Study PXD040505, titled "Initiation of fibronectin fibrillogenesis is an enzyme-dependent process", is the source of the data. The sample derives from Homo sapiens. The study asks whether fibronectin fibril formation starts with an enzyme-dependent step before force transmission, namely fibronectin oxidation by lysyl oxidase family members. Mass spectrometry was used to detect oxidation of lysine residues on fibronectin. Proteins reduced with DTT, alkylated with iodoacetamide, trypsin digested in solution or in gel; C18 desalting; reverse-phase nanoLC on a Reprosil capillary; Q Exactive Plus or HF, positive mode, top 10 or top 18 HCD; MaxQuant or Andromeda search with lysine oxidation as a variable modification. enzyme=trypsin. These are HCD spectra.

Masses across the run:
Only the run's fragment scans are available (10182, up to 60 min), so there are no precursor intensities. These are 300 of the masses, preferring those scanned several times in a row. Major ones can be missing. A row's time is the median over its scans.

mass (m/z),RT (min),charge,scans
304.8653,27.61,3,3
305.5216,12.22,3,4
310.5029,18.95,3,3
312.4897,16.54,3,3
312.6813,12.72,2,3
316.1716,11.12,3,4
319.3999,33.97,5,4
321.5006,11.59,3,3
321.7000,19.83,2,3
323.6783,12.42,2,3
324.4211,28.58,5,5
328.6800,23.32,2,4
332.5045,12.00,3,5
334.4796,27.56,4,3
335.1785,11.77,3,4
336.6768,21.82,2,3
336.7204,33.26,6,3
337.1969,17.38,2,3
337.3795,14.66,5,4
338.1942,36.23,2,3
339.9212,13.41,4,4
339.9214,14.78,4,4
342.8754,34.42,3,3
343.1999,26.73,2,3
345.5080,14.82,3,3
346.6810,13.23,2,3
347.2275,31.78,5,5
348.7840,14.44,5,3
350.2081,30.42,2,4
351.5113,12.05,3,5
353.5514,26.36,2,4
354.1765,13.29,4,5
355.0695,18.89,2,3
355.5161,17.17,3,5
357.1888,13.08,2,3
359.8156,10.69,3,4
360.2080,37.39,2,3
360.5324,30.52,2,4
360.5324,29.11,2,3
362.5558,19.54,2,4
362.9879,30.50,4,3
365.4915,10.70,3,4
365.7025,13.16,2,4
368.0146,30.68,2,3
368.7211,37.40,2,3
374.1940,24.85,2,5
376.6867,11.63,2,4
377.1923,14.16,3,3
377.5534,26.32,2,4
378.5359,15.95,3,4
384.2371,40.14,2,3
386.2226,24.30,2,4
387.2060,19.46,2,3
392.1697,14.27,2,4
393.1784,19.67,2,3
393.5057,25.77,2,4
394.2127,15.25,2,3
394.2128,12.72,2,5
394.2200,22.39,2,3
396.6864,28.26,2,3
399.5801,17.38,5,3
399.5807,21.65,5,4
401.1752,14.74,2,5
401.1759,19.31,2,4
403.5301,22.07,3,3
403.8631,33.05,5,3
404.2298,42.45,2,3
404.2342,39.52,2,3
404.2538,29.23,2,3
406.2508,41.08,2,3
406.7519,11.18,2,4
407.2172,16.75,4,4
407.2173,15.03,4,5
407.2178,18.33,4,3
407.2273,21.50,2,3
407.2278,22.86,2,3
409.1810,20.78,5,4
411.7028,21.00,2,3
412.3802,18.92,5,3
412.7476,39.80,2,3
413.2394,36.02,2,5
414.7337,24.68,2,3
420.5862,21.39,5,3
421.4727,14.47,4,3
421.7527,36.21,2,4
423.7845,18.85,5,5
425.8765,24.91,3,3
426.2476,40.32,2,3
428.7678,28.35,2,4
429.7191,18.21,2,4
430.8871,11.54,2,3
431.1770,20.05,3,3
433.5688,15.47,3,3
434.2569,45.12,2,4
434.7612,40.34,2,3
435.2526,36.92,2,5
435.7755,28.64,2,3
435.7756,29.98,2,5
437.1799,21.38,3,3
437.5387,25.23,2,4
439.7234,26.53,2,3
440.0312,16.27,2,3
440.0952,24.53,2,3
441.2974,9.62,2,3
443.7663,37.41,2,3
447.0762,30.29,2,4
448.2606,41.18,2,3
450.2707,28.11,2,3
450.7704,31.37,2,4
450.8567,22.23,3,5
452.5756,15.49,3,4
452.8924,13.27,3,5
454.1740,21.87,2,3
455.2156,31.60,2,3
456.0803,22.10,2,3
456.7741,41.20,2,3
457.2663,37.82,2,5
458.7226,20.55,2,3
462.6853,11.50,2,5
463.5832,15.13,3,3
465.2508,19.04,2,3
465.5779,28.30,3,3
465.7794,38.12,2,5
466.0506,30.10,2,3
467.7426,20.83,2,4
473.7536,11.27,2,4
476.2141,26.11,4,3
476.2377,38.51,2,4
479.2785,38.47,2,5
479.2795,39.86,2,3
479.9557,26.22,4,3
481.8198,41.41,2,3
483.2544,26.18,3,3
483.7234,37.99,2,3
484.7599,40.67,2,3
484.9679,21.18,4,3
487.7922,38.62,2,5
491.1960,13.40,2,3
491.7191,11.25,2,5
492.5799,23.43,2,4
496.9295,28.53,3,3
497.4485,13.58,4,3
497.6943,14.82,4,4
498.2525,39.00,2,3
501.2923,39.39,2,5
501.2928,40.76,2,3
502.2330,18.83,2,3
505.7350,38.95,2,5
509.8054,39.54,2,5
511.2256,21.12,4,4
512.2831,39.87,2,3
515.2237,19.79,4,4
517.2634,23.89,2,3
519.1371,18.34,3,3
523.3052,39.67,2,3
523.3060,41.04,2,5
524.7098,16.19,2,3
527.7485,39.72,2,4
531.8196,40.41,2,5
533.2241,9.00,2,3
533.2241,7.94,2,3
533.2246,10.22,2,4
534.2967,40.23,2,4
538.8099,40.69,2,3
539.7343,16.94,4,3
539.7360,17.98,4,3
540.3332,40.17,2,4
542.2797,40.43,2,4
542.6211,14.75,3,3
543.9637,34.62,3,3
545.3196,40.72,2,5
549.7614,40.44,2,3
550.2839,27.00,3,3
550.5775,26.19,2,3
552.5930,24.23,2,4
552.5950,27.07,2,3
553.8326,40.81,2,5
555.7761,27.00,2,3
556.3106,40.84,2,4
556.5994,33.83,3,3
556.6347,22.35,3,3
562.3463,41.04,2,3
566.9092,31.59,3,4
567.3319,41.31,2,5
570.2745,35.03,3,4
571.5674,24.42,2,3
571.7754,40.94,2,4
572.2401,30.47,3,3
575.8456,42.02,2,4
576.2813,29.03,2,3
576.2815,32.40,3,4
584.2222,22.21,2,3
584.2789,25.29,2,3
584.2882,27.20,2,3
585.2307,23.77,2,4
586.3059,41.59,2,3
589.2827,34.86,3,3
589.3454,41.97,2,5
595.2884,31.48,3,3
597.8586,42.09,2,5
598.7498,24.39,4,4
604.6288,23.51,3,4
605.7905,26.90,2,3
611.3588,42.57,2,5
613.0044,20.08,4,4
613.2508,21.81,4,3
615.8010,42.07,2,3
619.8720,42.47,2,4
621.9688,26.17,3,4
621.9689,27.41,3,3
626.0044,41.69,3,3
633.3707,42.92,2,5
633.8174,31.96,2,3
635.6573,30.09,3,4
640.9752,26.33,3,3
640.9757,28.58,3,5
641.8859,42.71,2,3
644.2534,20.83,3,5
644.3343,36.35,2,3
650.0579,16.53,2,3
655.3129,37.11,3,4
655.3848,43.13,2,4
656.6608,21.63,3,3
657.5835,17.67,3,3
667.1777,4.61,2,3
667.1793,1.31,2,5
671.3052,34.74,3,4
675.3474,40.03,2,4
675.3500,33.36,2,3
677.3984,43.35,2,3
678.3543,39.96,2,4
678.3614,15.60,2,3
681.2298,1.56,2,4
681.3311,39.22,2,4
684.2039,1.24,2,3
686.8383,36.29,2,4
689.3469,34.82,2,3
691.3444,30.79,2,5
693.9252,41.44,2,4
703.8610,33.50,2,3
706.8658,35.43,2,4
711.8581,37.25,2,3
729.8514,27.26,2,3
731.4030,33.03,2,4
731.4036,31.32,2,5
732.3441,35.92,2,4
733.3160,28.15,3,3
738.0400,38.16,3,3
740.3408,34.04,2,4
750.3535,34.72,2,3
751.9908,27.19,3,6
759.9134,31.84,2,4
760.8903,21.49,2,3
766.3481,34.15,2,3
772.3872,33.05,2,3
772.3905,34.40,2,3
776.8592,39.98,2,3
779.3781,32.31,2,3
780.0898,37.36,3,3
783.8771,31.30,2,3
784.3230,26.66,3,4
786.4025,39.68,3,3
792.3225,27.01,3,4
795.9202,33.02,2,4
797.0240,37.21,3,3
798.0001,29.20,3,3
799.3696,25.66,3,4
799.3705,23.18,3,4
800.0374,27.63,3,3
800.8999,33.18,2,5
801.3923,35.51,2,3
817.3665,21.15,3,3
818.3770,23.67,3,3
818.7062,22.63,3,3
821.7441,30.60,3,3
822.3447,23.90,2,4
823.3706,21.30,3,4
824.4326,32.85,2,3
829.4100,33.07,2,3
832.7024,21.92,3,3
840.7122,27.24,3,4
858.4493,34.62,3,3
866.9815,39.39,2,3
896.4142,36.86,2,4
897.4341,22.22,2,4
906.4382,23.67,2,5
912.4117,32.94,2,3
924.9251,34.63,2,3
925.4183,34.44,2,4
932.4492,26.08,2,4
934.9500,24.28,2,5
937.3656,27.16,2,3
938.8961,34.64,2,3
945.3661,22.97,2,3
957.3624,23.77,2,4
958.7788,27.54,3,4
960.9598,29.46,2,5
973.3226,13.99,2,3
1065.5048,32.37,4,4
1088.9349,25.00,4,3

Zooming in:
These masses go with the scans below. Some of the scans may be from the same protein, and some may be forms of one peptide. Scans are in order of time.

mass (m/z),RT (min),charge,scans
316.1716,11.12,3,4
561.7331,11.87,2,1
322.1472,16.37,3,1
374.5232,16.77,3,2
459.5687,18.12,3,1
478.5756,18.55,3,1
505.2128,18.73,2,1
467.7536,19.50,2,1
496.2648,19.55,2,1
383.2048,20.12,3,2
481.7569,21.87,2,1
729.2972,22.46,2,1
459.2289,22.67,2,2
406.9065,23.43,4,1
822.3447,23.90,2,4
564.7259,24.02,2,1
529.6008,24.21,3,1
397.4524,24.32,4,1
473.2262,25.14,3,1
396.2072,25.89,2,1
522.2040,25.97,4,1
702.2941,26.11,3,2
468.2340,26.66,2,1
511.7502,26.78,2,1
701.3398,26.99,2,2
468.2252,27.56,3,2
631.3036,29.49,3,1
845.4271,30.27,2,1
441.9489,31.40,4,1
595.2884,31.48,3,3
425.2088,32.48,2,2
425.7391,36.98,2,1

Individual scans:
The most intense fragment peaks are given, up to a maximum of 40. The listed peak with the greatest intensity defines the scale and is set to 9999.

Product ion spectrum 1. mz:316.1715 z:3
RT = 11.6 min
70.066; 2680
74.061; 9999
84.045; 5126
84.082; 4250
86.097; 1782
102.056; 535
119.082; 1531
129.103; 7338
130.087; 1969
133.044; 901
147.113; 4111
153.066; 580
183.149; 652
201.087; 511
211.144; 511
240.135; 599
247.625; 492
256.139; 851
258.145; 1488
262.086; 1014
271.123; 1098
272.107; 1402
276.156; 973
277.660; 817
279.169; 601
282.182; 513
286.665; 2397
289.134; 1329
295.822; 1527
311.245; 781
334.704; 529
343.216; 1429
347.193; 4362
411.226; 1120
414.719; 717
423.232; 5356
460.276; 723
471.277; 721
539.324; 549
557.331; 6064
Assigned peaks:
mz,ion
147.113,y1 +K
74.061,y1^2+
276.156,y2 +E
347.193,y3 +A
460.276,y4 +I
557.331,y5 +P
279.169,y5^2+
343.216,y6^2+ +K
423.232,y7^2+ +C(cam)
262.086,b2 +TC(cam)
129.103,y1-H2O
130.087,y1-NH3
258.145,y2-H2O
539.324,y5-H2O
334.704,y6-NH3^2+
414.719,y7-NH3^2+
183.149,internal PI-CO
201.087,internal AE
211.144,internal PI
282.182,internal PIA
289.134,internal C(cam)K
411.226,internal PIAE
70.066,immonium P
84.045,immonium E-H2O
84.082,immonium K-NH3
86.097,immonium L/I
102.056,immonium E
133.044,immonium C(cam)
Putative IDs:
  TC(cam)KPIAEK, 99%
From: Fibronectin (FN1, P02751)

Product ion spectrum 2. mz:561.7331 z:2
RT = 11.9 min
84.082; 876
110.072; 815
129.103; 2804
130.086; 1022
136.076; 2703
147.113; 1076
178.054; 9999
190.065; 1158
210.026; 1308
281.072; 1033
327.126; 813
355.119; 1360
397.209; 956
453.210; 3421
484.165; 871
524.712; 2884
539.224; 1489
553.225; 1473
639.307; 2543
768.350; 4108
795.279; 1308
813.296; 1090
Assigned peaks:
mz,ion
147.113,y1 +K
397.209,y3 +SY
639.307,y6 +GGQ
768.350,y7 +E
453.210,y8^2+ +H
355.119,b2 +(cam)-C(cam)H
484.165,b3 +E
813.296,b7
129.103,y1-H2O
130.086,y1-NH3
795.279,b7-H2O
190.065,a1
327.126,a2
553.225,precursor-NH3^2+
84.082,immonium K-NH3
110.072,immonium H
136.076,immonium Y
Putative IDs:
  (cam)-C(cam)HEGGQSYK, 80%
  C(cam)H(cam)EGGQSYK, 10%
From: Fibronectin (FN1, P02751)

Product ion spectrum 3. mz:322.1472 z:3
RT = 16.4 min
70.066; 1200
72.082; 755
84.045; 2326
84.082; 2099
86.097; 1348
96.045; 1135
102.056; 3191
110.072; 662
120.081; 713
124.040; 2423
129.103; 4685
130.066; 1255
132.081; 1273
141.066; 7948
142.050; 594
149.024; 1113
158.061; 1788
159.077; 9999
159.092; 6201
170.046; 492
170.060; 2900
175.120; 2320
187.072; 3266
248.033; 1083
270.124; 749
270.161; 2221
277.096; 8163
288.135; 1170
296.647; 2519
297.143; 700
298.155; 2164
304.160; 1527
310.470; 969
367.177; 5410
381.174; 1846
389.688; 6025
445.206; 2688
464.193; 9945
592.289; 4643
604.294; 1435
Assigned peaks:
mz,ion
175.120,y1 +R
304.160,y2 +E
464.193,y3 +C(cam)
592.289,y4 +K
296.647,y4^2+
389.688,y5^2+ +W
187.072,b2 +GE
288.135,y4-NH3^2+
381.174,y5-NH3^2+
445.206,y6-H2O^2+
159.077,a2
84.045,immonium E-H2O
84.082,immonium K-NH3
102.056,immonium E
159.092,immonium W
Putative IDs:
  GEWKC(cam)ER, 98%
From: Fibronectin (FN1, P02751)

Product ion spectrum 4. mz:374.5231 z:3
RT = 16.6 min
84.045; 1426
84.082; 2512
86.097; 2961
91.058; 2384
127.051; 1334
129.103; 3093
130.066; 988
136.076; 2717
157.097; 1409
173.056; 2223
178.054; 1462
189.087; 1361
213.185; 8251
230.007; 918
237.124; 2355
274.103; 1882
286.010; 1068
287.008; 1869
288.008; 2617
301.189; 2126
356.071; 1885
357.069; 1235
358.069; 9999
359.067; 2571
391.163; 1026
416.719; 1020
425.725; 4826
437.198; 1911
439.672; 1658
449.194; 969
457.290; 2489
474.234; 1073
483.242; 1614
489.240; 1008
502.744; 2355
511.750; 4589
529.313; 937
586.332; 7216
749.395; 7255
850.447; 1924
Assigned peaks: no ion series assigned
Putative IDs: no peptide assigned

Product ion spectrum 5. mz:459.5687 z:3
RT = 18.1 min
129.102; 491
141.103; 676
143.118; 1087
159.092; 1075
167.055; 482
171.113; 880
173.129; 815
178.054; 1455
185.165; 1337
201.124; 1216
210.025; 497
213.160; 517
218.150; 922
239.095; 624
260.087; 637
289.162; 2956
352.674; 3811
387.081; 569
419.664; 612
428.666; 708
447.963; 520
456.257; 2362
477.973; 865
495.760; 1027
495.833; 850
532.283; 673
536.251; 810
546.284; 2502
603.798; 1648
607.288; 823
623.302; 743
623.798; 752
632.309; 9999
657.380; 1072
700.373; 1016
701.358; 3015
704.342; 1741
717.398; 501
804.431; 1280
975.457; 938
Assigned peaks:
mz,ion
289.162,y2 +NR
532.283,y4 +KD
717.398,y5 +K(cam)
804.431,y6 +S
495.760,y7^2+ +W
546.284,y8^2+ +T
603.798,y9^2+ +D
632.309,y10^2+ +G
171.113,b2 +IG
700.373,y5-NH3
623.302,y10-H2O^2+
623.798,y10-NH3^2+
143.118,a2
159.092,immonium W
Putative IDs:
  IGDTWSK(cam)KDNR, 85%
  other, 15%
From: Fibronectin (FN1, P02751)

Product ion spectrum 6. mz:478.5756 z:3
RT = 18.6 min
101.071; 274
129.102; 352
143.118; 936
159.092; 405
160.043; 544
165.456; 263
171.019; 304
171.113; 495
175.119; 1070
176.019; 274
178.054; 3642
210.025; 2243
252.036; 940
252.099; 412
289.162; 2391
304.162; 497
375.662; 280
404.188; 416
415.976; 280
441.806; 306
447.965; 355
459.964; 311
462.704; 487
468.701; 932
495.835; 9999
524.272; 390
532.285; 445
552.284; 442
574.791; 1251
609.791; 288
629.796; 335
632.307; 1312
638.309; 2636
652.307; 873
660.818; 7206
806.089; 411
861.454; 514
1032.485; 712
Relative to scan 5, this peptide measures about 57.02 Da heavier. The peaks in common include scan 5's b2, y2 and y4. Shifted by that mass, divided by the ion's charge: scan 5's y6 to 861.454, y7^2+ to 524.272, y8^2+ to 574.791, y9^2+ to 632.307, y10^2+ to 660.818.
Assigned peaks:
mz,ion
175.119,y1 +R
289.162,y2 +N
404.188,y3 +D
532.285,y4 +K
861.454,y6 +SK(glut)
524.272,y7^2+ +W
574.791,y8^2+ +T
632.307,y9^2+ +D
660.818,y10^2+ +G
171.113,b2 +IG
652.307,y10-NH3^2+
143.118,a2
159.092,immonium W
Putative IDs:
  IGDTWSK(glut)KDNR, 85%
  other, 15%
From: Fibronectin (FN1, P02751)

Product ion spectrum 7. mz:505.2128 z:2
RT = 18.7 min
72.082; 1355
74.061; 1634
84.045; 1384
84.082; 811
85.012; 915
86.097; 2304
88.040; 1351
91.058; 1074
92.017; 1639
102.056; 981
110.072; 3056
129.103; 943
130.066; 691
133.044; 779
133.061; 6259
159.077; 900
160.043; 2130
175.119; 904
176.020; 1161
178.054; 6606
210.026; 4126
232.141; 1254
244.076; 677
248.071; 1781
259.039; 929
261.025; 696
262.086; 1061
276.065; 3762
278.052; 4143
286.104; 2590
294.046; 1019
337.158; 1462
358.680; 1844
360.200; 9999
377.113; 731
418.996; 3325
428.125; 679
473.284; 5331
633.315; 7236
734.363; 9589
Assigned peaks:
mz,ion
175.119,y1 +R
232.141,y2 +G
360.200,y4 +GA
473.284,y5 +I
633.315,y6 +C(cam)
734.363,y7 +T
276.065,b2 +DC(cam)
377.113,b3 +T
358.680,y7-H2O^2+
88.040,a1
248.071,a2
244.076,internal C(cam)T-H2O
262.086,internal C(cam)T
74.061,immonium T
86.097,immonium L/I
133.044,immonium C(cam)
Putative IDs:
  DC(cam)TC(cam)IGAGR, 99%
From: Fibronectin (FN1, P02751)

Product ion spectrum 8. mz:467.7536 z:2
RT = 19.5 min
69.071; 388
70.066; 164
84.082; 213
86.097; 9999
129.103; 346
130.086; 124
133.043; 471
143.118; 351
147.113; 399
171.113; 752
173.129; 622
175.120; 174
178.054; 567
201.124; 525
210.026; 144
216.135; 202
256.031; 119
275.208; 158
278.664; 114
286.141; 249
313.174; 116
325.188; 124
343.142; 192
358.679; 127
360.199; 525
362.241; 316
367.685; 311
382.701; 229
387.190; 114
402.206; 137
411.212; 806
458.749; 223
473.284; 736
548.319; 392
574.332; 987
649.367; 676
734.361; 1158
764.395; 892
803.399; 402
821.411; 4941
Compared with scan 5, this peptide measures about 442.19 Da lighter. Recurring here: that scan's b2. Moved by the same mass, divided by the ion's charge: scan 5's y5 to 275.208 (y2 here), y6 to 362.241 (y3 here), y8^2+ to 325.188 (y5^2+ here), y9^2+ to 382.701 (y6^2+ here), y10^2+ to 411.212 (y7^2+ here).
Assigned peaks:
mz,ion
147.113,y1 +K
275.208,y2 +K
362.241,y3 +S
548.319,y4 +W
649.367,y5 +T
325.188,y5^2+
764.395,y6 +D
382.701,y6^2+
821.411,y7 +G
411.212,y7^2+
171.113,b2 +IG
286.141,b3 +D
387.190,b4 +T
129.103,y1-H2O
130.086,y1-NH3
803.399,y7-H2O
402.206,y7-H2O^2+
143.118,a2
458.749,precursor-H2O^2+
216.135,internal SK
84.082,immonium K-NH3
86.097,immonium L/I
Putative IDs:
  IGDTWSKK, 99%
From: Fibronectin (FN1, P02751)

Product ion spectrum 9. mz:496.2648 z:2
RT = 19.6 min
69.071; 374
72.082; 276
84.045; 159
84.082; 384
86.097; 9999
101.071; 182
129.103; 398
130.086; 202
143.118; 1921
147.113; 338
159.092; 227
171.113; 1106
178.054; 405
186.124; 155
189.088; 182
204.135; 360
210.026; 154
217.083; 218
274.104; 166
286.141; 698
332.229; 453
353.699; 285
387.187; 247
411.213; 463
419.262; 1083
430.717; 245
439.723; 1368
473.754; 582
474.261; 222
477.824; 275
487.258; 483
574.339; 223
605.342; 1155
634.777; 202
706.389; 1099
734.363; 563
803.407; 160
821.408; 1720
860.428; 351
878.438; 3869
Relative to scan 8, this peptide measures about 57.02 Da heavier. Recurring here: that scan's b2, b3, b4 and y1. Shifted by that mass, divided by the ion's charge: that scan's y2 to 332.229, y3 to 419.262, y4 to 605.342, y5 to 706.389, y5^2+ to 353.699.
Assigned peaks:
mz,ion
147.113,y1 +K
332.229,y2 +K(cam)
419.262,y3 +S
605.342,y4 +W
706.389,y5 +T
353.699,y5^2+
411.213,y6^2+ +D
878.438,y7 +G
439.723,y7^2+
171.113,b2 +IG
286.141,b3 +D
387.187,b4 +T
129.103,y1-H2O
130.086,y1-NH3
803.407,y6-H2O
860.428,y7-H2O
430.717,y7-H2O^2+
143.118,a2
487.258,precursor-H2O^2+
189.088,internal DT-CO
217.083,internal DT
274.104,internal GDT
84.082,immonium K-NH3
86.097,immonium L/I
159.092,immonium W
Putative IDs:
  IGDTWSK(cam)K, 75%
  other, 25%
From: Fibronectin (FN1, P02751), if the peptide is right

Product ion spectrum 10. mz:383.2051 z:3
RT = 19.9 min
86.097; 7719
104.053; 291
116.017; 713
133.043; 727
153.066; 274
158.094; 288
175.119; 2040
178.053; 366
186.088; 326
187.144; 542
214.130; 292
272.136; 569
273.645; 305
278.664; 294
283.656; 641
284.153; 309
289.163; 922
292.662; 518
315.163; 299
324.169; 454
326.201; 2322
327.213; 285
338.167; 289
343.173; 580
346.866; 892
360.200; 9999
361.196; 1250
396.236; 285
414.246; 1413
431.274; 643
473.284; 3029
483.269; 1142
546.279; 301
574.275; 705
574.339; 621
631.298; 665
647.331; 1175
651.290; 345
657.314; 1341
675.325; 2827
Assigned peaks:
mz,ion
175.119,y1 +R
289.163,y2 +N
360.200,y3 +A
473.284,y4 +I
214.130,b2 +GR
327.213,b3 +I
414.246,b4 +S
574.275,b5 +C(cam)
675.325,b6 +T
338.167,b6^2+
158.094,y1-NH3
272.136,y2-NH3
343.173,y3-NH3
278.664,y5-H2O^2+
396.236,b4-H2O
657.314,b6-H2O
546.279,a5
647.331,a6
186.088,internal AN
86.097,immonium L/I
133.043,immonium C(cam)
Putative IDs:
  GRISC(cam)TIANR, 99%
From: Fibronectin (FN1, P02751)

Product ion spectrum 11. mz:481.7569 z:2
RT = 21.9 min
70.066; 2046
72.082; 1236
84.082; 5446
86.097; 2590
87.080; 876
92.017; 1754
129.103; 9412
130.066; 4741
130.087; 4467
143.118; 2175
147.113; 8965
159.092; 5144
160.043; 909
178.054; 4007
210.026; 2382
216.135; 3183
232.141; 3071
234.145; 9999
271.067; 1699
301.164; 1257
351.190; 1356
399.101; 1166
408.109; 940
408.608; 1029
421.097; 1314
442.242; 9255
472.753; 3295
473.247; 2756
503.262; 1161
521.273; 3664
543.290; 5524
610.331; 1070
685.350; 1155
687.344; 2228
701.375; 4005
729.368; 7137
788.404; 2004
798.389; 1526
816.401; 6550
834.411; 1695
Assigned peaks:
mz,ion
147.113,y1 +K
234.145,y2 +S
521.273,y4 +TW
442.242,b4
543.290,b5 +T
729.368,b6 +W
816.401,b7 +S
129.103,y1-H2O
130.087,y1-NH3
216.135,y2-H2O
503.262,y4-H2O
798.389,b7-H2O
701.375,a6
788.404,a7
472.753,precursor-H2O^2+
473.247,precursor-NH3^2+
84.082,immonium K-NH3
86.097,immonium L/I
159.092,immonium W
Putative IDs:
  RIGDTWSK, 98%
From: Fibronectin (FN1, P02751)

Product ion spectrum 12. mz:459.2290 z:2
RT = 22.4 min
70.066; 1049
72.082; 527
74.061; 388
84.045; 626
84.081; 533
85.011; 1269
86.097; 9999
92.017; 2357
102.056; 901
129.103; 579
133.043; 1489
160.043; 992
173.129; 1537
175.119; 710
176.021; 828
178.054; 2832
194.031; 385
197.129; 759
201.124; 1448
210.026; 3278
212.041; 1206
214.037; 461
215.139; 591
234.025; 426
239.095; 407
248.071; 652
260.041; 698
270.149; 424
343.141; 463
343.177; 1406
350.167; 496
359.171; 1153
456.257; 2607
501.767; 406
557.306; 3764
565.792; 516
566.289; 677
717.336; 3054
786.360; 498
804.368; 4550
Assigned peaks:
mz,ion
175.119,y1 +R
343.177,y3 +AN(-nh3)
456.257,y4 +I
557.306,y5 +T
717.336,y6 +C(cam)
359.171,y6^2+
804.368,y7 +S
201.124,b2 +IS
270.149,y5-H2O^2+
350.167,y6-H2O^2+
786.360,y7-H2O
343.141,b3-H2O
173.129,a2
197.129,internal TI-H2O
215.139,internal TI
248.071,internal SC(cam)
74.061,immonium T
86.097,immonium L/I
133.043,immonium C(cam)
Putative IDs:
  ISC(cam)TIAN(-nh3)R, 75%
  other, 25%
From: Fibronectin (FN1, P02751), if the peptide is right

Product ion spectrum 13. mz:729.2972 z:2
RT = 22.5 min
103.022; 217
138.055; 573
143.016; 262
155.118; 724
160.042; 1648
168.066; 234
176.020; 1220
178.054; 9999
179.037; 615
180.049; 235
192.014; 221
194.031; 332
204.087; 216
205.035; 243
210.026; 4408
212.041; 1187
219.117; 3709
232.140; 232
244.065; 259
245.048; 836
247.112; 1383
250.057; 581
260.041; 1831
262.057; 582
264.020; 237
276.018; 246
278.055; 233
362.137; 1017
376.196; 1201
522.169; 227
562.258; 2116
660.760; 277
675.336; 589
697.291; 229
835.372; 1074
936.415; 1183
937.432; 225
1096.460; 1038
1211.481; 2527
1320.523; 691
Assigned peaks:
mz,ion
232.140,y2 +GR
376.196,y4 +GS
562.258,y6 +GE
675.336,y7 +L
835.372,y8 +C(cam)
936.415,y9 +T
1096.460,y10 +C(cam)
1211.481,y11 +D
247.112,b2 +M(ox)V
362.137,b3 +D
522.169,b4 +C(cam)
219.117,a2
697.291,precursor-CH4SO^2+
Putative IDs:
  M(ox)VDC(cam)TC(cam)LGEGSGR, 99%
From: Fibronectin (FN1, P02751)

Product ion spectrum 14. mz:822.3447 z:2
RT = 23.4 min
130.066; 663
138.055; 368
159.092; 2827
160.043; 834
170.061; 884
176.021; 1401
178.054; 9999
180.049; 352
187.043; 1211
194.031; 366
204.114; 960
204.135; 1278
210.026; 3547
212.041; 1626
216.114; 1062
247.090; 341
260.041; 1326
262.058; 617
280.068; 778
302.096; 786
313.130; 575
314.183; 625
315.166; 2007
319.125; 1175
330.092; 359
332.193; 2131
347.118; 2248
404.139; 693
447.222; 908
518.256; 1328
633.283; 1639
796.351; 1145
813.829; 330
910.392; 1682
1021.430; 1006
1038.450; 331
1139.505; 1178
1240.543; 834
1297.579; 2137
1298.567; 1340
Assigned peaks: no ion series assigned
Putative IDs: unknown

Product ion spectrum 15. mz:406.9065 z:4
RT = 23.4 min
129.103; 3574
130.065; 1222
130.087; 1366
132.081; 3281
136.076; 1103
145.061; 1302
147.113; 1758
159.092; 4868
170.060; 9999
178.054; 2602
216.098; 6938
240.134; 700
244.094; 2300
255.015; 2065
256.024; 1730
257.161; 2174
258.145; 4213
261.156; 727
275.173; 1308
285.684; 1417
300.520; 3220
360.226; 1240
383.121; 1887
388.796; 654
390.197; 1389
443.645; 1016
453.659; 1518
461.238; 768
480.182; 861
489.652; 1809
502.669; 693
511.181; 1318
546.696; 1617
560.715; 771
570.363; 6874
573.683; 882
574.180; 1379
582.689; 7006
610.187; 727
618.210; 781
Assigned peaks:
mz,ion
147.113,y1 +K
275.173,y2 +Q
390.197,y3 +D
461.238,y4 +A
560.715,y9^2+
129.103,y1-H2O
130.087,y1-NH3
257.161,y2-H2O
258.145,y2-NH3
136.076,immonium Y
159.092,immonium W
Putative IDs:
  WC(cam)GTTQNYDADQK with a calcium ion in place of two protons (+37.947 Da) (unlocalised), 40%
  other, 60%
From: Fibronectin (FN1, P02751), if the peptide is right

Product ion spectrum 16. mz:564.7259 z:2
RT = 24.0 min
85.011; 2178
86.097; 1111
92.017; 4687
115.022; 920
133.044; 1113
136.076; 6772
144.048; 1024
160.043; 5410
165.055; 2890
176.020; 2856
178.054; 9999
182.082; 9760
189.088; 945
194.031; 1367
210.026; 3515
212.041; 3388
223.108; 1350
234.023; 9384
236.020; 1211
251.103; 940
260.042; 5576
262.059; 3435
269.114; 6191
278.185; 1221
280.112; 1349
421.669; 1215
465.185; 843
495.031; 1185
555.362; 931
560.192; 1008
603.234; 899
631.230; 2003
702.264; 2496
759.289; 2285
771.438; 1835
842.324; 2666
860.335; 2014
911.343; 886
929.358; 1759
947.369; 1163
Assigned peaks:
mz,ion
182.082,y1 +Y
269.114,y2 +S
560.192,b4
631.230,b5 +A
702.264,b6 +A
759.289,b7 +G
860.335,b8 +T
947.369,b9 +S
251.103,y2-H2O
842.324,b8-H2O
421.669,b8-H2O^2+
929.358,b9-H2O
465.185,b9-H2O^2+
133.044,a1
280.112,a2
603.234,a5
136.076,immonium Y
Putative IDs:
  C(cam)FDHAAGTSY, 99%
From: Fibronectin (FN1, P02751)

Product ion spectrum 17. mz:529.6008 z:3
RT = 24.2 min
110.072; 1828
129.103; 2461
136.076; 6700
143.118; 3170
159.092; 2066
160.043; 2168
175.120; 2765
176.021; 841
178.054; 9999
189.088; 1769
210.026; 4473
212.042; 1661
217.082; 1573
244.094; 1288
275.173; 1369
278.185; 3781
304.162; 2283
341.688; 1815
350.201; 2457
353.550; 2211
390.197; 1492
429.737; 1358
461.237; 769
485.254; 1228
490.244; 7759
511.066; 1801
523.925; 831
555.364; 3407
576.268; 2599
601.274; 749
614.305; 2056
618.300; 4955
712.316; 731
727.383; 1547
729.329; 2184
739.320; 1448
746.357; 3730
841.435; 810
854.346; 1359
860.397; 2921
Assigned peaks:
mz,ion
175.120,y1 +R
304.162,y2 +E
490.244,y3 +W
618.300,y4 +Q
746.357,y5 +Q
860.397,y6 +N
614.305,b5
727.383,b6 +I
841.435,b7 +N
485.254,b8^2+ +Q
601.274,y4-NH3
729.329,y5-NH3
523.925,precursor-NH3^3+
110.072,immonium H
136.076,immonium Y
159.092,immonium W
Putative IDs:
  GKHYQINQQWER, 99%
From: Fibronectin (FN1, P02751)

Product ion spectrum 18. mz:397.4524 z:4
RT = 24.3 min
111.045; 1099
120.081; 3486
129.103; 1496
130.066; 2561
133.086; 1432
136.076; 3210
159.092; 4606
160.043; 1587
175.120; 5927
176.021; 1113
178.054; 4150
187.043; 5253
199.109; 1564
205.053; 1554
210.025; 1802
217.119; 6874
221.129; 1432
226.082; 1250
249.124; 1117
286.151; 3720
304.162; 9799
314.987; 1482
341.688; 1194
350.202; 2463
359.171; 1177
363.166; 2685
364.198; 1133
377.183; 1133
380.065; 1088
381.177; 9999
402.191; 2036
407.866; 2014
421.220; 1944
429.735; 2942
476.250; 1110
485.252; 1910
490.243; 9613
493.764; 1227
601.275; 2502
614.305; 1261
The same neutral mass as scan 17, in a different charge state and at about the same time. Recurring here: scan 17's b5, b8^2+, y1, y2 and y3.
Assigned peaks:
mz,ion
175.120,y1 +R
304.162,y2 +E
490.243,y3 +W
614.305,b5
364.198,b6^2+ +I
421.220,b7^2+ +N
485.252,b8^2+ +Q
286.151,y2-H2O
601.275,y4-NH3
476.250,b8-H2O^2+
136.076,immonium Y
159.092,immonium W
Putative IDs:
  GKHYQINQQWER, 99%
From: Fibronectin (FN1, P02751)

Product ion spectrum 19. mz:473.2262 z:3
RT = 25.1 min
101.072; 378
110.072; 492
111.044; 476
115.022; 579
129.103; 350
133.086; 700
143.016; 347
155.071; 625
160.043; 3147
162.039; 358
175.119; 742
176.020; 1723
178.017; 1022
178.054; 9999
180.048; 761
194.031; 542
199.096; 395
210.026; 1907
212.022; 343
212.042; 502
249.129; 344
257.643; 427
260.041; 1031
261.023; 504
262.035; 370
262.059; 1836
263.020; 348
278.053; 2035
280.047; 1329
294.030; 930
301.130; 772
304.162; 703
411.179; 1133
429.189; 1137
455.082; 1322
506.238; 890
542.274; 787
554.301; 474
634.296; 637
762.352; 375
Assigned peaks:
mz,ion
175.119,y1 +R
304.162,y2 +E
506.238,y3 +W(ox)
634.296,y4 +Q
762.352,y5 +Q
301.130,b2 +HY
429.189,b3 +Q
542.274,b4 +I
411.179,b3-H2O
101.072,immonium Q
110.072,immonium H
Putative IDs:
  HYQINQQW(ox)ER, 90%
From: Fibronectin (FN1, P02751)

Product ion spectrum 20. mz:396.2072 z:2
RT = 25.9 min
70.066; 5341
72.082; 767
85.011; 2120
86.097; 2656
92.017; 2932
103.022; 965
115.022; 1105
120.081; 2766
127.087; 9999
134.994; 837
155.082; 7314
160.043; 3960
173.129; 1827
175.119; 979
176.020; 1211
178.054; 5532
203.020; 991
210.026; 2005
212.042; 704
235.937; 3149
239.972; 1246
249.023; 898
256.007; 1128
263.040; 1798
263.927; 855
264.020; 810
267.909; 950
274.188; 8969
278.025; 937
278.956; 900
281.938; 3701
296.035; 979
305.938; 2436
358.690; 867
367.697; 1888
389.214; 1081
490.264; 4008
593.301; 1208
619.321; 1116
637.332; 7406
Assigned peaks:
mz,ion
175.119,y1 +R
274.188,y2 +V
389.214,y3 +D
490.264,y4 +T
637.332,y5 +F
367.697,y6^2+ +P
155.082,b2 +GP
619.321,y5-H2O
358.690,y6-H2O^2+
127.087,a2
70.066,immonium P
72.082,immonium V
120.081,immonium F
Putative IDs:
  GPFTDVR, 99%
From: Fibronectin (FN1, P02751)

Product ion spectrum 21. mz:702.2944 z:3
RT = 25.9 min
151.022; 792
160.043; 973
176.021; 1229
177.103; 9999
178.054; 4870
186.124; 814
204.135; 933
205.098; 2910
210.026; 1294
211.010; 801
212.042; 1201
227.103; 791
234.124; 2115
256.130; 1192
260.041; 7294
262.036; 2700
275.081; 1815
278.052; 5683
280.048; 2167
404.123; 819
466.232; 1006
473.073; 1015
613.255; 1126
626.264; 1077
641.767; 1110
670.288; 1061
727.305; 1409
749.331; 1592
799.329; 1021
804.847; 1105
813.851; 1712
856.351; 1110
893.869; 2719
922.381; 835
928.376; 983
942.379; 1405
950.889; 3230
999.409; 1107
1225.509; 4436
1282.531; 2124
Assigned peaks:
mz,ion
204.135,y1 +K(cam)
466.232,y3 +FD
626.264,y4 +C(cam)
727.305,y5 +T
856.351,y6 +E
1282.531,y10
641.767,y10^2+
749.331,y12^2+ +SK
813.851,y13^2+ +E
950.889,y15^2+ +NC(cam)
205.098,b2 +GF
186.124,y1-H2O
804.847,y13-H2O^2+
177.103,a2
227.103,internal PE
275.081,internal NC(cam)
404.123,internal NC(cam)E
Putative IDs:
  GFNC(cam)ESKPEAEETC(cam)FDK(cam), 50%
  GFNC(cam)ESK(cam)PEAEETC(cam)FDK, 15%
  GFNC(cam)ESKPE(cam)AEETC(cam)FDK, 5%
  other, 30%
From: Fibronectin (FN1, P02751), if the peptide is right

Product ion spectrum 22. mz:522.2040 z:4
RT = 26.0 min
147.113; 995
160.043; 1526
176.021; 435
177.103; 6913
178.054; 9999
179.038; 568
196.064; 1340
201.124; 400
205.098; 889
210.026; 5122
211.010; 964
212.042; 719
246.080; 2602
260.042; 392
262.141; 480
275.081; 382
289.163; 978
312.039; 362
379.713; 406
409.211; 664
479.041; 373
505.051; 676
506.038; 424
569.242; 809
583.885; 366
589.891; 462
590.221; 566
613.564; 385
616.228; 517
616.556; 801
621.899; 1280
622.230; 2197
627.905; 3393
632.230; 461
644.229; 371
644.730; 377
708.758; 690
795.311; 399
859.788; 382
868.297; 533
Assigned peaks:
mz,ion
147.113,y1 +K
262.141,y2 +D
409.211,y3 +F
569.242,y4 +C(cam)
632.230,y10^2+
589.891,y14^3+
627.905,y15^3+ +N
205.098,b2 +GF
644.229,b11^2+
708.758,b12^2+ +E
795.311,y13-H2O^2+
177.103,a2
590.221,y14^3+ M+1
644.730,b11^2+ M+1
Putative IDs:
  GFNC(cam)ESKPEAEETC(cam)FDK, carrying a calcium ion in place of two protons (+37.947 Da) at an undetermined site, 90%
From: Fibronectin (FN1, P02751)

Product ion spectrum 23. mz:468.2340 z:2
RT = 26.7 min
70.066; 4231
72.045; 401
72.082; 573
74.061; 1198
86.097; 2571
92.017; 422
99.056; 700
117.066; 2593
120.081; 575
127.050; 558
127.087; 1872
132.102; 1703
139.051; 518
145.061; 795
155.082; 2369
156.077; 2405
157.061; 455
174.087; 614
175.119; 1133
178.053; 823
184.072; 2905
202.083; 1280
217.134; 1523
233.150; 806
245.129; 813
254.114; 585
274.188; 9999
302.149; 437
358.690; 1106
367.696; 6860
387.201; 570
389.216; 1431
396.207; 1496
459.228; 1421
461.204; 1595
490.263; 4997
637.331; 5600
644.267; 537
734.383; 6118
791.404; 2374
Compared with scan 20, the neutral mass is about 144.05 Da heavier. Recurring here: that scan's y1, y2, y3, y4, y5 and y6^2+.
Assigned peaks:
mz,ion
175.119,y1 +R
274.188,y2 +V
389.216,y3 +D
490.263,y4 +T
637.331,y5 +F
734.383,y6 +P
367.696,y6^2+
791.404,y7 +G
396.207,y7^2+
145.061,b2 +GS
202.083,b3 +G
358.690,y6-H2O^2+
387.201,y7-H2O^2+
127.050,b2-H2O
184.072,b3-H2O
644.267,b7-H2O
117.066,a2
174.087,a3
459.228,precursor-H2O^2+
127.087,internal GP-CO
155.082,internal GP
217.134,internal PF-CO
245.129,internal PF
302.149,internal GPF
461.204,internal PFTD
70.066,immonium P
72.082,immonium V
74.061,immonium T
120.081,immonium F
Putative IDs:
  GSGPFTDVR, 99%
From: Fibronectin (FN1, P02751)

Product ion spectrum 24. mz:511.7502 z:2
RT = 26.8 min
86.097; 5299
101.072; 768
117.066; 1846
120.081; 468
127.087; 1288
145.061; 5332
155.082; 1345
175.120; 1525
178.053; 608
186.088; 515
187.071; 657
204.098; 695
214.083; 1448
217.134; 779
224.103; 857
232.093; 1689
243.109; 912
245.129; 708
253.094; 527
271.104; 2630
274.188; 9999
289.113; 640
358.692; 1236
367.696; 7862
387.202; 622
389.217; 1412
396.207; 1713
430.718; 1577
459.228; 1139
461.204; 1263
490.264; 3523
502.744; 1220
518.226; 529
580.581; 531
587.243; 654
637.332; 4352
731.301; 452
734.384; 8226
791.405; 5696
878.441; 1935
Compared with scan 23, the neutral mass is about 87.03 Da heavier. Shared peaks include scan 23's y2, y3, y4, y5, y6, y6^2+, y7 and y7^2+. Shifted by that mass: that scan's b2 to 232.093 (b3 here), b3 to 289.113 (b4 here).
Assigned peaks:
mz,ion
175.120,y1 +R
274.188,y2 +V
389.217,y3 +D
490.264,y4 +T
637.332,y5 +F
734.384,y6 +P
367.696,y6^2+
791.405,y7 +G
396.207,y7^2+
878.441,y8 +S
145.061,b2 +SG
232.093,b3 +S
289.113,b4 +G
358.692,y6-H2O^2+
387.202,y7-H2O^2+
430.718,y8-H2O^2+
459.228,y9-H2O^2+
214.083,b3-H2O
271.104,b4-H2O
731.301,b8-H2O
117.066,a2
204.098,a3
502.744,precursor-H2O^2+
127.087,internal GP-CO
155.082,internal GP
217.134,internal PF-CO
245.129,internal PF
461.204,internal PFTD
120.081,immonium F
Putative IDs:
  SGSGPFTDVR, 99%
From: Fibronectin (FN1, P02751)

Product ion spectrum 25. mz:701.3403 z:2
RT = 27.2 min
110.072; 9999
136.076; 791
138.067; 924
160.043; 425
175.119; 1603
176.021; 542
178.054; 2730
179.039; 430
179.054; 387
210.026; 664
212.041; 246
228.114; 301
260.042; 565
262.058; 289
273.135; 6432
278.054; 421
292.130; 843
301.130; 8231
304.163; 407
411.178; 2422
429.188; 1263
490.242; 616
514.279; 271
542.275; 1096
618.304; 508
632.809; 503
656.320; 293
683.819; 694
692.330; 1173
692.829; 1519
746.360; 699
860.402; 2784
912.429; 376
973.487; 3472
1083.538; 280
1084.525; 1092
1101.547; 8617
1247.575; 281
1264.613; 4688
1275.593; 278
Against scan 19, the neutral mass is about 15.99 Da lighter. Recurring here: scan 19's b2, b3, b4, y1 and y2. Shifted by that mass: that scan's y3 to 490.242, y4 to 618.304, y5 to 746.360.
Assigned peaks:
mz,ion
175.119,y1 +R
304.163,y2 +E
490.242,y3 +W
618.304,y4 +Q
746.360,y5 +Q
860.402,y6 +N
973.487,y7 +I
1101.547,y8 +Q
1264.613,y9 +Y
632.809,y9^2+
301.130,b2 +HY
429.188,b3 +Q
542.275,b4 +I
656.320,b5 +N
912.429,b7 +QQ
1083.538,y8-H2O
1084.525,y8-NH3
1247.575,y9-NH3
411.178,b3-H2O
273.135,a2
514.279,a4
692.330,precursor-H2O^2+
692.829,precursor-NH3^2+
292.130,internal YQ
110.072,immonium H
136.076,immonium Y
Putative IDs:
  HYQINQQWER, 99%
From: Fibronectin (FN1, P02751)

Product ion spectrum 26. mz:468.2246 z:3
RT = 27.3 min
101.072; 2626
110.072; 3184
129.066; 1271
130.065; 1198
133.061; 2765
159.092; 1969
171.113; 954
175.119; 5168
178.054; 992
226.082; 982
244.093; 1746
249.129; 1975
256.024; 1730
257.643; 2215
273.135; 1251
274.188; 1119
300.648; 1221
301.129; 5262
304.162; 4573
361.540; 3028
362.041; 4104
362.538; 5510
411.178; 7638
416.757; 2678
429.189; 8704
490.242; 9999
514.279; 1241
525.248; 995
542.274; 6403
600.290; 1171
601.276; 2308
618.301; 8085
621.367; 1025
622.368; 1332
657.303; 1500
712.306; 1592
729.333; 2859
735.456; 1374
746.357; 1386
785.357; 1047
Against scan 25, the neutral mass is about 0.99 Da heavier. Recurring here: that scan's b2, b3, b4, y1, y2, y3, y4 and y5. Moved by the same mass: scan 25's b5 to 657.303.
Assigned peaks:
mz,ion
175.119,y1 +R
304.162,y2 +E
490.242,y3 +W
618.301,y4 +Q
746.357,y5 +Q
301.129,b2 +HY
429.189,b3 +Q
542.274,b4 +I
657.303,b5 +N(deam)
785.357,b6 +Q
600.290,y4-H2O
601.276,y4-NH3
300.648,y4-H2O^2+
729.333,y5-NH3
411.178,b3-H2O
525.248,b4-NH3
273.135,a2
514.279,a4
244.093,internal N(deam)Q
101.072,immonium Q
110.072,immonium H
159.092,immonium W
Putative IDs:
  HYQIN(deam)QQWER, 98%
From: Fibronectin (FN1, P02751)

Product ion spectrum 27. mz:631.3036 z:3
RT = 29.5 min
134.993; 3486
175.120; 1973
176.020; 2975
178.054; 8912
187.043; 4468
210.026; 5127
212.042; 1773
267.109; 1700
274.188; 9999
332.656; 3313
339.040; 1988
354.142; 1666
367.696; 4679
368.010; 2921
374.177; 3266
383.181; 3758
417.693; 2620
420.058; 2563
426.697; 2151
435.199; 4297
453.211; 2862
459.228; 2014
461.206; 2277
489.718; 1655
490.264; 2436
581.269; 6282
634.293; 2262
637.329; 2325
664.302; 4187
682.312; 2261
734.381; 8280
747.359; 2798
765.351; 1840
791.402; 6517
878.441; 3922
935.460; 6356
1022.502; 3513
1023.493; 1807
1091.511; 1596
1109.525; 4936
Compared with scan 24, this peptide measures about 869.40 Da heavier. Shared peaks include scan 24's y1, y2, y4, y5, y6, y6^2+, y7 and y8.
Assigned peaks:
mz,ion
175.120,y1 +R
274.188,y2 +V
490.264,y4 +TD
637.329,y5 +F
734.381,y6 +P
367.696,y6^2+
791.402,y7 +G
878.441,y8 +S
935.460,y9 +G
1022.502,y10 +S
1109.525,y11 +S
267.109,b2 +(fo)-HT
354.142,b3 +S
453.211,b4 +V
581.269,b5 +Q
682.312,b6 +T
459.228,y9-H2O^2+
1091.511,y11-H2O
435.199,b4-H2O
664.302,b6-H2O
332.656,b6-H2O^2+
765.351,b7-H2O
383.181,b7-H2O^2+
426.697,b8-H2O^2+
461.206,internal PFTD
Putative IDs:
  (fo)-HTSVQTTSSGSGPFTDVR, 85%
  other, 15%
From: Fibronectin (FN1, P02751)

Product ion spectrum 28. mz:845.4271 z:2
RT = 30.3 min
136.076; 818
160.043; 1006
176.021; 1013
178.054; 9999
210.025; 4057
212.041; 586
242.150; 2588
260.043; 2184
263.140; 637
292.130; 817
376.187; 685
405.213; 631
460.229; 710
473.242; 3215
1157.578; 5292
Assigned peaks:
mz,ion
376.187,y3 +PPY
473.242,y4 +P
1157.578,y10
242.150,b3 +AAV
405.213,b4 +Y
460.229,internal PQPH
136.076,immonium Y
Putative IDs:
  AAVYQPQPHPQPPPY, 90%
From: Fibronectin (FN1, P02751)

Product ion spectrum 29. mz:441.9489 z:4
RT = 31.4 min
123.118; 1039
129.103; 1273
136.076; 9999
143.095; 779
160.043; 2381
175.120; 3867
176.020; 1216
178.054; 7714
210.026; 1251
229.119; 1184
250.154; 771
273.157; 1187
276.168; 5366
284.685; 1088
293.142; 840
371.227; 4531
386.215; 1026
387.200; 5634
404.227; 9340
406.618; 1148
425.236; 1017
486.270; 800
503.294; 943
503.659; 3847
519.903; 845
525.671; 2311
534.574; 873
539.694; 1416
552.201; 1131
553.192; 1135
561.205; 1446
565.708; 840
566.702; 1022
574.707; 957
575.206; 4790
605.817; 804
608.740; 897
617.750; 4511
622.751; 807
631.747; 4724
Assigned peaks:
mz,ion
175.120,y1 +R
276.168,y2 +T
404.227,y3 +Q
503.294,y4 +V
534.574,y13^3+
525.671,b8^2+
575.206,b9^2+ +V
631.747,b10^2+ +L
386.215,y3-H2O
387.200,y3-NH3
486.270,y4-NH3
136.076,immonium Y
Putative IDs:
  YSFC(cam)TDHTVLVQTR and a calcium ion in place of two protons (+37.947 Da), position not fixed by the fragments, 90%
From: Fibronectin (FN1, P02751)

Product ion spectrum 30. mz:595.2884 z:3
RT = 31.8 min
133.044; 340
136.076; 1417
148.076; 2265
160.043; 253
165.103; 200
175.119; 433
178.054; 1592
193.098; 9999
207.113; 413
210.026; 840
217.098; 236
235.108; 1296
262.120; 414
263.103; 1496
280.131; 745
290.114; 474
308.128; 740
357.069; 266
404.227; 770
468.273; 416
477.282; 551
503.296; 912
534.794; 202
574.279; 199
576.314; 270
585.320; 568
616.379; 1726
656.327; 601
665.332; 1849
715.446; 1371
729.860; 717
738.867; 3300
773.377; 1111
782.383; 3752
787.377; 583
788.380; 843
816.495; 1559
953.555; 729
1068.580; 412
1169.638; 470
Against scan 29, the neutral mass is about 19.08 Da heavier. Recurring here: that scan's y1, y3 and y4.
Assigned peaks:
mz,ion
175.119,y1 +R
404.227,y3 +QT
503.296,y4 +V
616.379,y5 +L
715.446,y6 +V
816.495,y7 +T
953.555,y8 +H
477.282,y8^2+
1068.580,y9 +D
534.794,y9^2+
1169.638,y10 +T
585.320,y10^2+
665.332,y11^2+ +C(cam)
738.867,y12^2+ +F
782.383,y13^2+ +S
308.128,b2 +(cam)-YS
468.273,y8-H2O^2+
576.314,y10-H2O^2+
656.327,y11-H2O^2+
729.860,y12-H2O^2+
773.377,y13-H2O^2+
290.114,b2-H2O
193.098,a1
280.131,a2
207.113,internal SF-CO
217.098,internal SF-H2O
235.108,internal SF
133.044,immonium C(cam)
136.076,immonium Y
Putative IDs:
  (cam)-YSFC(cam)TDHTVLVQTR, 85%
  other, 15%
From: Fibronectin (FN1, P02751)

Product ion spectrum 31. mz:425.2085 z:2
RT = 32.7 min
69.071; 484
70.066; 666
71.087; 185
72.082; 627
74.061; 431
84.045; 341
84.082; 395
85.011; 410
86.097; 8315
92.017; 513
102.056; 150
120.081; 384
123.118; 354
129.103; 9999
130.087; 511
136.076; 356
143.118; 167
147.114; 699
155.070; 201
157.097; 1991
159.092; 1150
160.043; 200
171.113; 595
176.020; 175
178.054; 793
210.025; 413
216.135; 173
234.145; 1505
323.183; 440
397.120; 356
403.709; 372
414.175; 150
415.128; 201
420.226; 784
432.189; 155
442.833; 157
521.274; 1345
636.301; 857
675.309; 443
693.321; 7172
Relative to scan 11, this peptide measures about 113.10 Da lighter. Shared peaks include scan 11's y1, y2 and y4.
Assigned peaks:
mz,ion
147.114,y1 +K
234.145,y2 +S
420.226,y3 +W
521.274,y4 +T
636.301,y5 +D
693.321,y6 +G
157.097,b1 +(carb)-I
130.087,y1-NH3
216.135,y2-H2O
675.309,y6-H2O
129.103,a1
74.061,immonium T
84.082,immonium K-NH3
86.097,immonium L/I
159.092,immonium W
Putative IDs:
  (carb)-IGDTWSK, 85%
  other, 15%
From: Fibronectin (FN1, P02751)

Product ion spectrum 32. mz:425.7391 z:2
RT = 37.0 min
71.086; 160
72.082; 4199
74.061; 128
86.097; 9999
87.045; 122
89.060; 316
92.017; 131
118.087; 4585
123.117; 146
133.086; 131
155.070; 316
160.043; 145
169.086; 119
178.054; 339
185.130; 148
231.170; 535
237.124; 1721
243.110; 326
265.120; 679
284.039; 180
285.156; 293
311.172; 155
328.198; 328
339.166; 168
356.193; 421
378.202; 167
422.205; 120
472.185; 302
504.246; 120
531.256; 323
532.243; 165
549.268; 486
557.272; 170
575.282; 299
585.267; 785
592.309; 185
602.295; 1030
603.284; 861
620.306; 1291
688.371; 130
Assigned peaks:
mz,ion
118.087,y1 +V
231.170,y2 +L
265.120,b2 +TY
378.202,b3 +L
549.268,b5 +GN
620.306,b6 +A
531.256,b5-H2O
532.243,b5-NH3
602.295,b6-H2O
603.284,b6-NH3
74.061,a1
237.124,a2
592.309,a6
185.130,internal AL
243.110,internal GNA
285.156,internal LGN
356.193,internal LGNA
72.082,immonium V
86.097,immonium L/I
Putative IDs:
  TYLGNALV, 98%
From: Fibronectin (FN1, P02751)

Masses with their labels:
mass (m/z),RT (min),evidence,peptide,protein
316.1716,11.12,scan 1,TC(cam)KPIAEK,FN1
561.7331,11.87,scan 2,(cam)-C(cam)HEGGQSYK (site uncertain),FN1
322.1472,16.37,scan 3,GEWKC(cam)ER,FN1
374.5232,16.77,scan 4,unknown,-
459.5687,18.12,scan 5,IGDTWSK(cam)KDNR,FN1
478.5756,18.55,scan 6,IGDTWSK(glut)KDNR,FN1
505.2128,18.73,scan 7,DC(cam)TC(cam)IGAGR,FN1
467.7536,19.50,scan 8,IGDTWSKK,FN1
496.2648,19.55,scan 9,IGDTWSK(cam)K (uncertain),"FN1, if the peptide is right"
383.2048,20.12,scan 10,GRISC(cam)TIANR,FN1
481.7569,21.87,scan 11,RIGDTWSK,FN1
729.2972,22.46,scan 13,M(ox)VDC(cam)TC(cam)LGEGSGR,FN1
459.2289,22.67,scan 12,ISC(cam)TIAN(-nh3)R (uncertain),"FN1, if the peptide is right"
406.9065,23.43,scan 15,"WC(cam)GTTQNYDADQK plus a calcium ion in place of two protons (+37.947 Da), site not determined (only a guess)","FN1, if the peptide is right"
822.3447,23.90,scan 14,unknown,-
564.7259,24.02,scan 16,C(cam)FDHAAGTSY,FN1
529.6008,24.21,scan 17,GKHYQINQQWER,FN1
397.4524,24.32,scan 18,GKHYQINQQWER,FN1
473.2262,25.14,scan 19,HYQINQQW(ox)ER,FN1
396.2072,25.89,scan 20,GPFTDVR,FN1
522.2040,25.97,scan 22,GFNC(cam)ESKPEAEETC(cam)FDK + a calcium ion in place of two protons (+37.947 Da) (site open),FN1
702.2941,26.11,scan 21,GFNC(cam)ESKPEAEETC(cam)FDK(cam) (uncertain),"FN1, if the peptide is right"
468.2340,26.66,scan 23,GSGPFTDVR,FN1
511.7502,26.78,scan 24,SGSGPFTDVR,FN1
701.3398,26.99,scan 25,HYQINQQWER,FN1
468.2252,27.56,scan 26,HYQIN(deam)QQWER,FN1
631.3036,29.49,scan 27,(fo)-HTSVQTTSSGSGPFTDVR,FN1
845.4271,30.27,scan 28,AAVYQPQPHPQPPPY,FN1
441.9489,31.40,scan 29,YSFC(cam)TDHTVLVQTR with a calcium ion in place of two protons (+37.947 Da) (unlocalised),FN1
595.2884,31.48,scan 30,(cam)-YSFC(cam)TDHTVLVQTR,FN1
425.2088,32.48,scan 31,(carb)-IGDTWSK,FN1
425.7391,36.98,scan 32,TYLGNALV,FN1

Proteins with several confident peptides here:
- Scans 1, 2, 3, 5, 6, 7, 8, 10, 11, 13, 16, 17, 18, 19, 20, 22, 23, 24, 25, 26, 27, 28, 29, 30, 31 and 32: 21 peptides of Fibronectin (FN1, P02751). These scans cover residues 56-75, 84-100, 122-149, 178-195, 210-222, 241-252, 266-305 and 398-411 of its 2477 residues. Scans 9, 12, 15 and 21 may belong here too.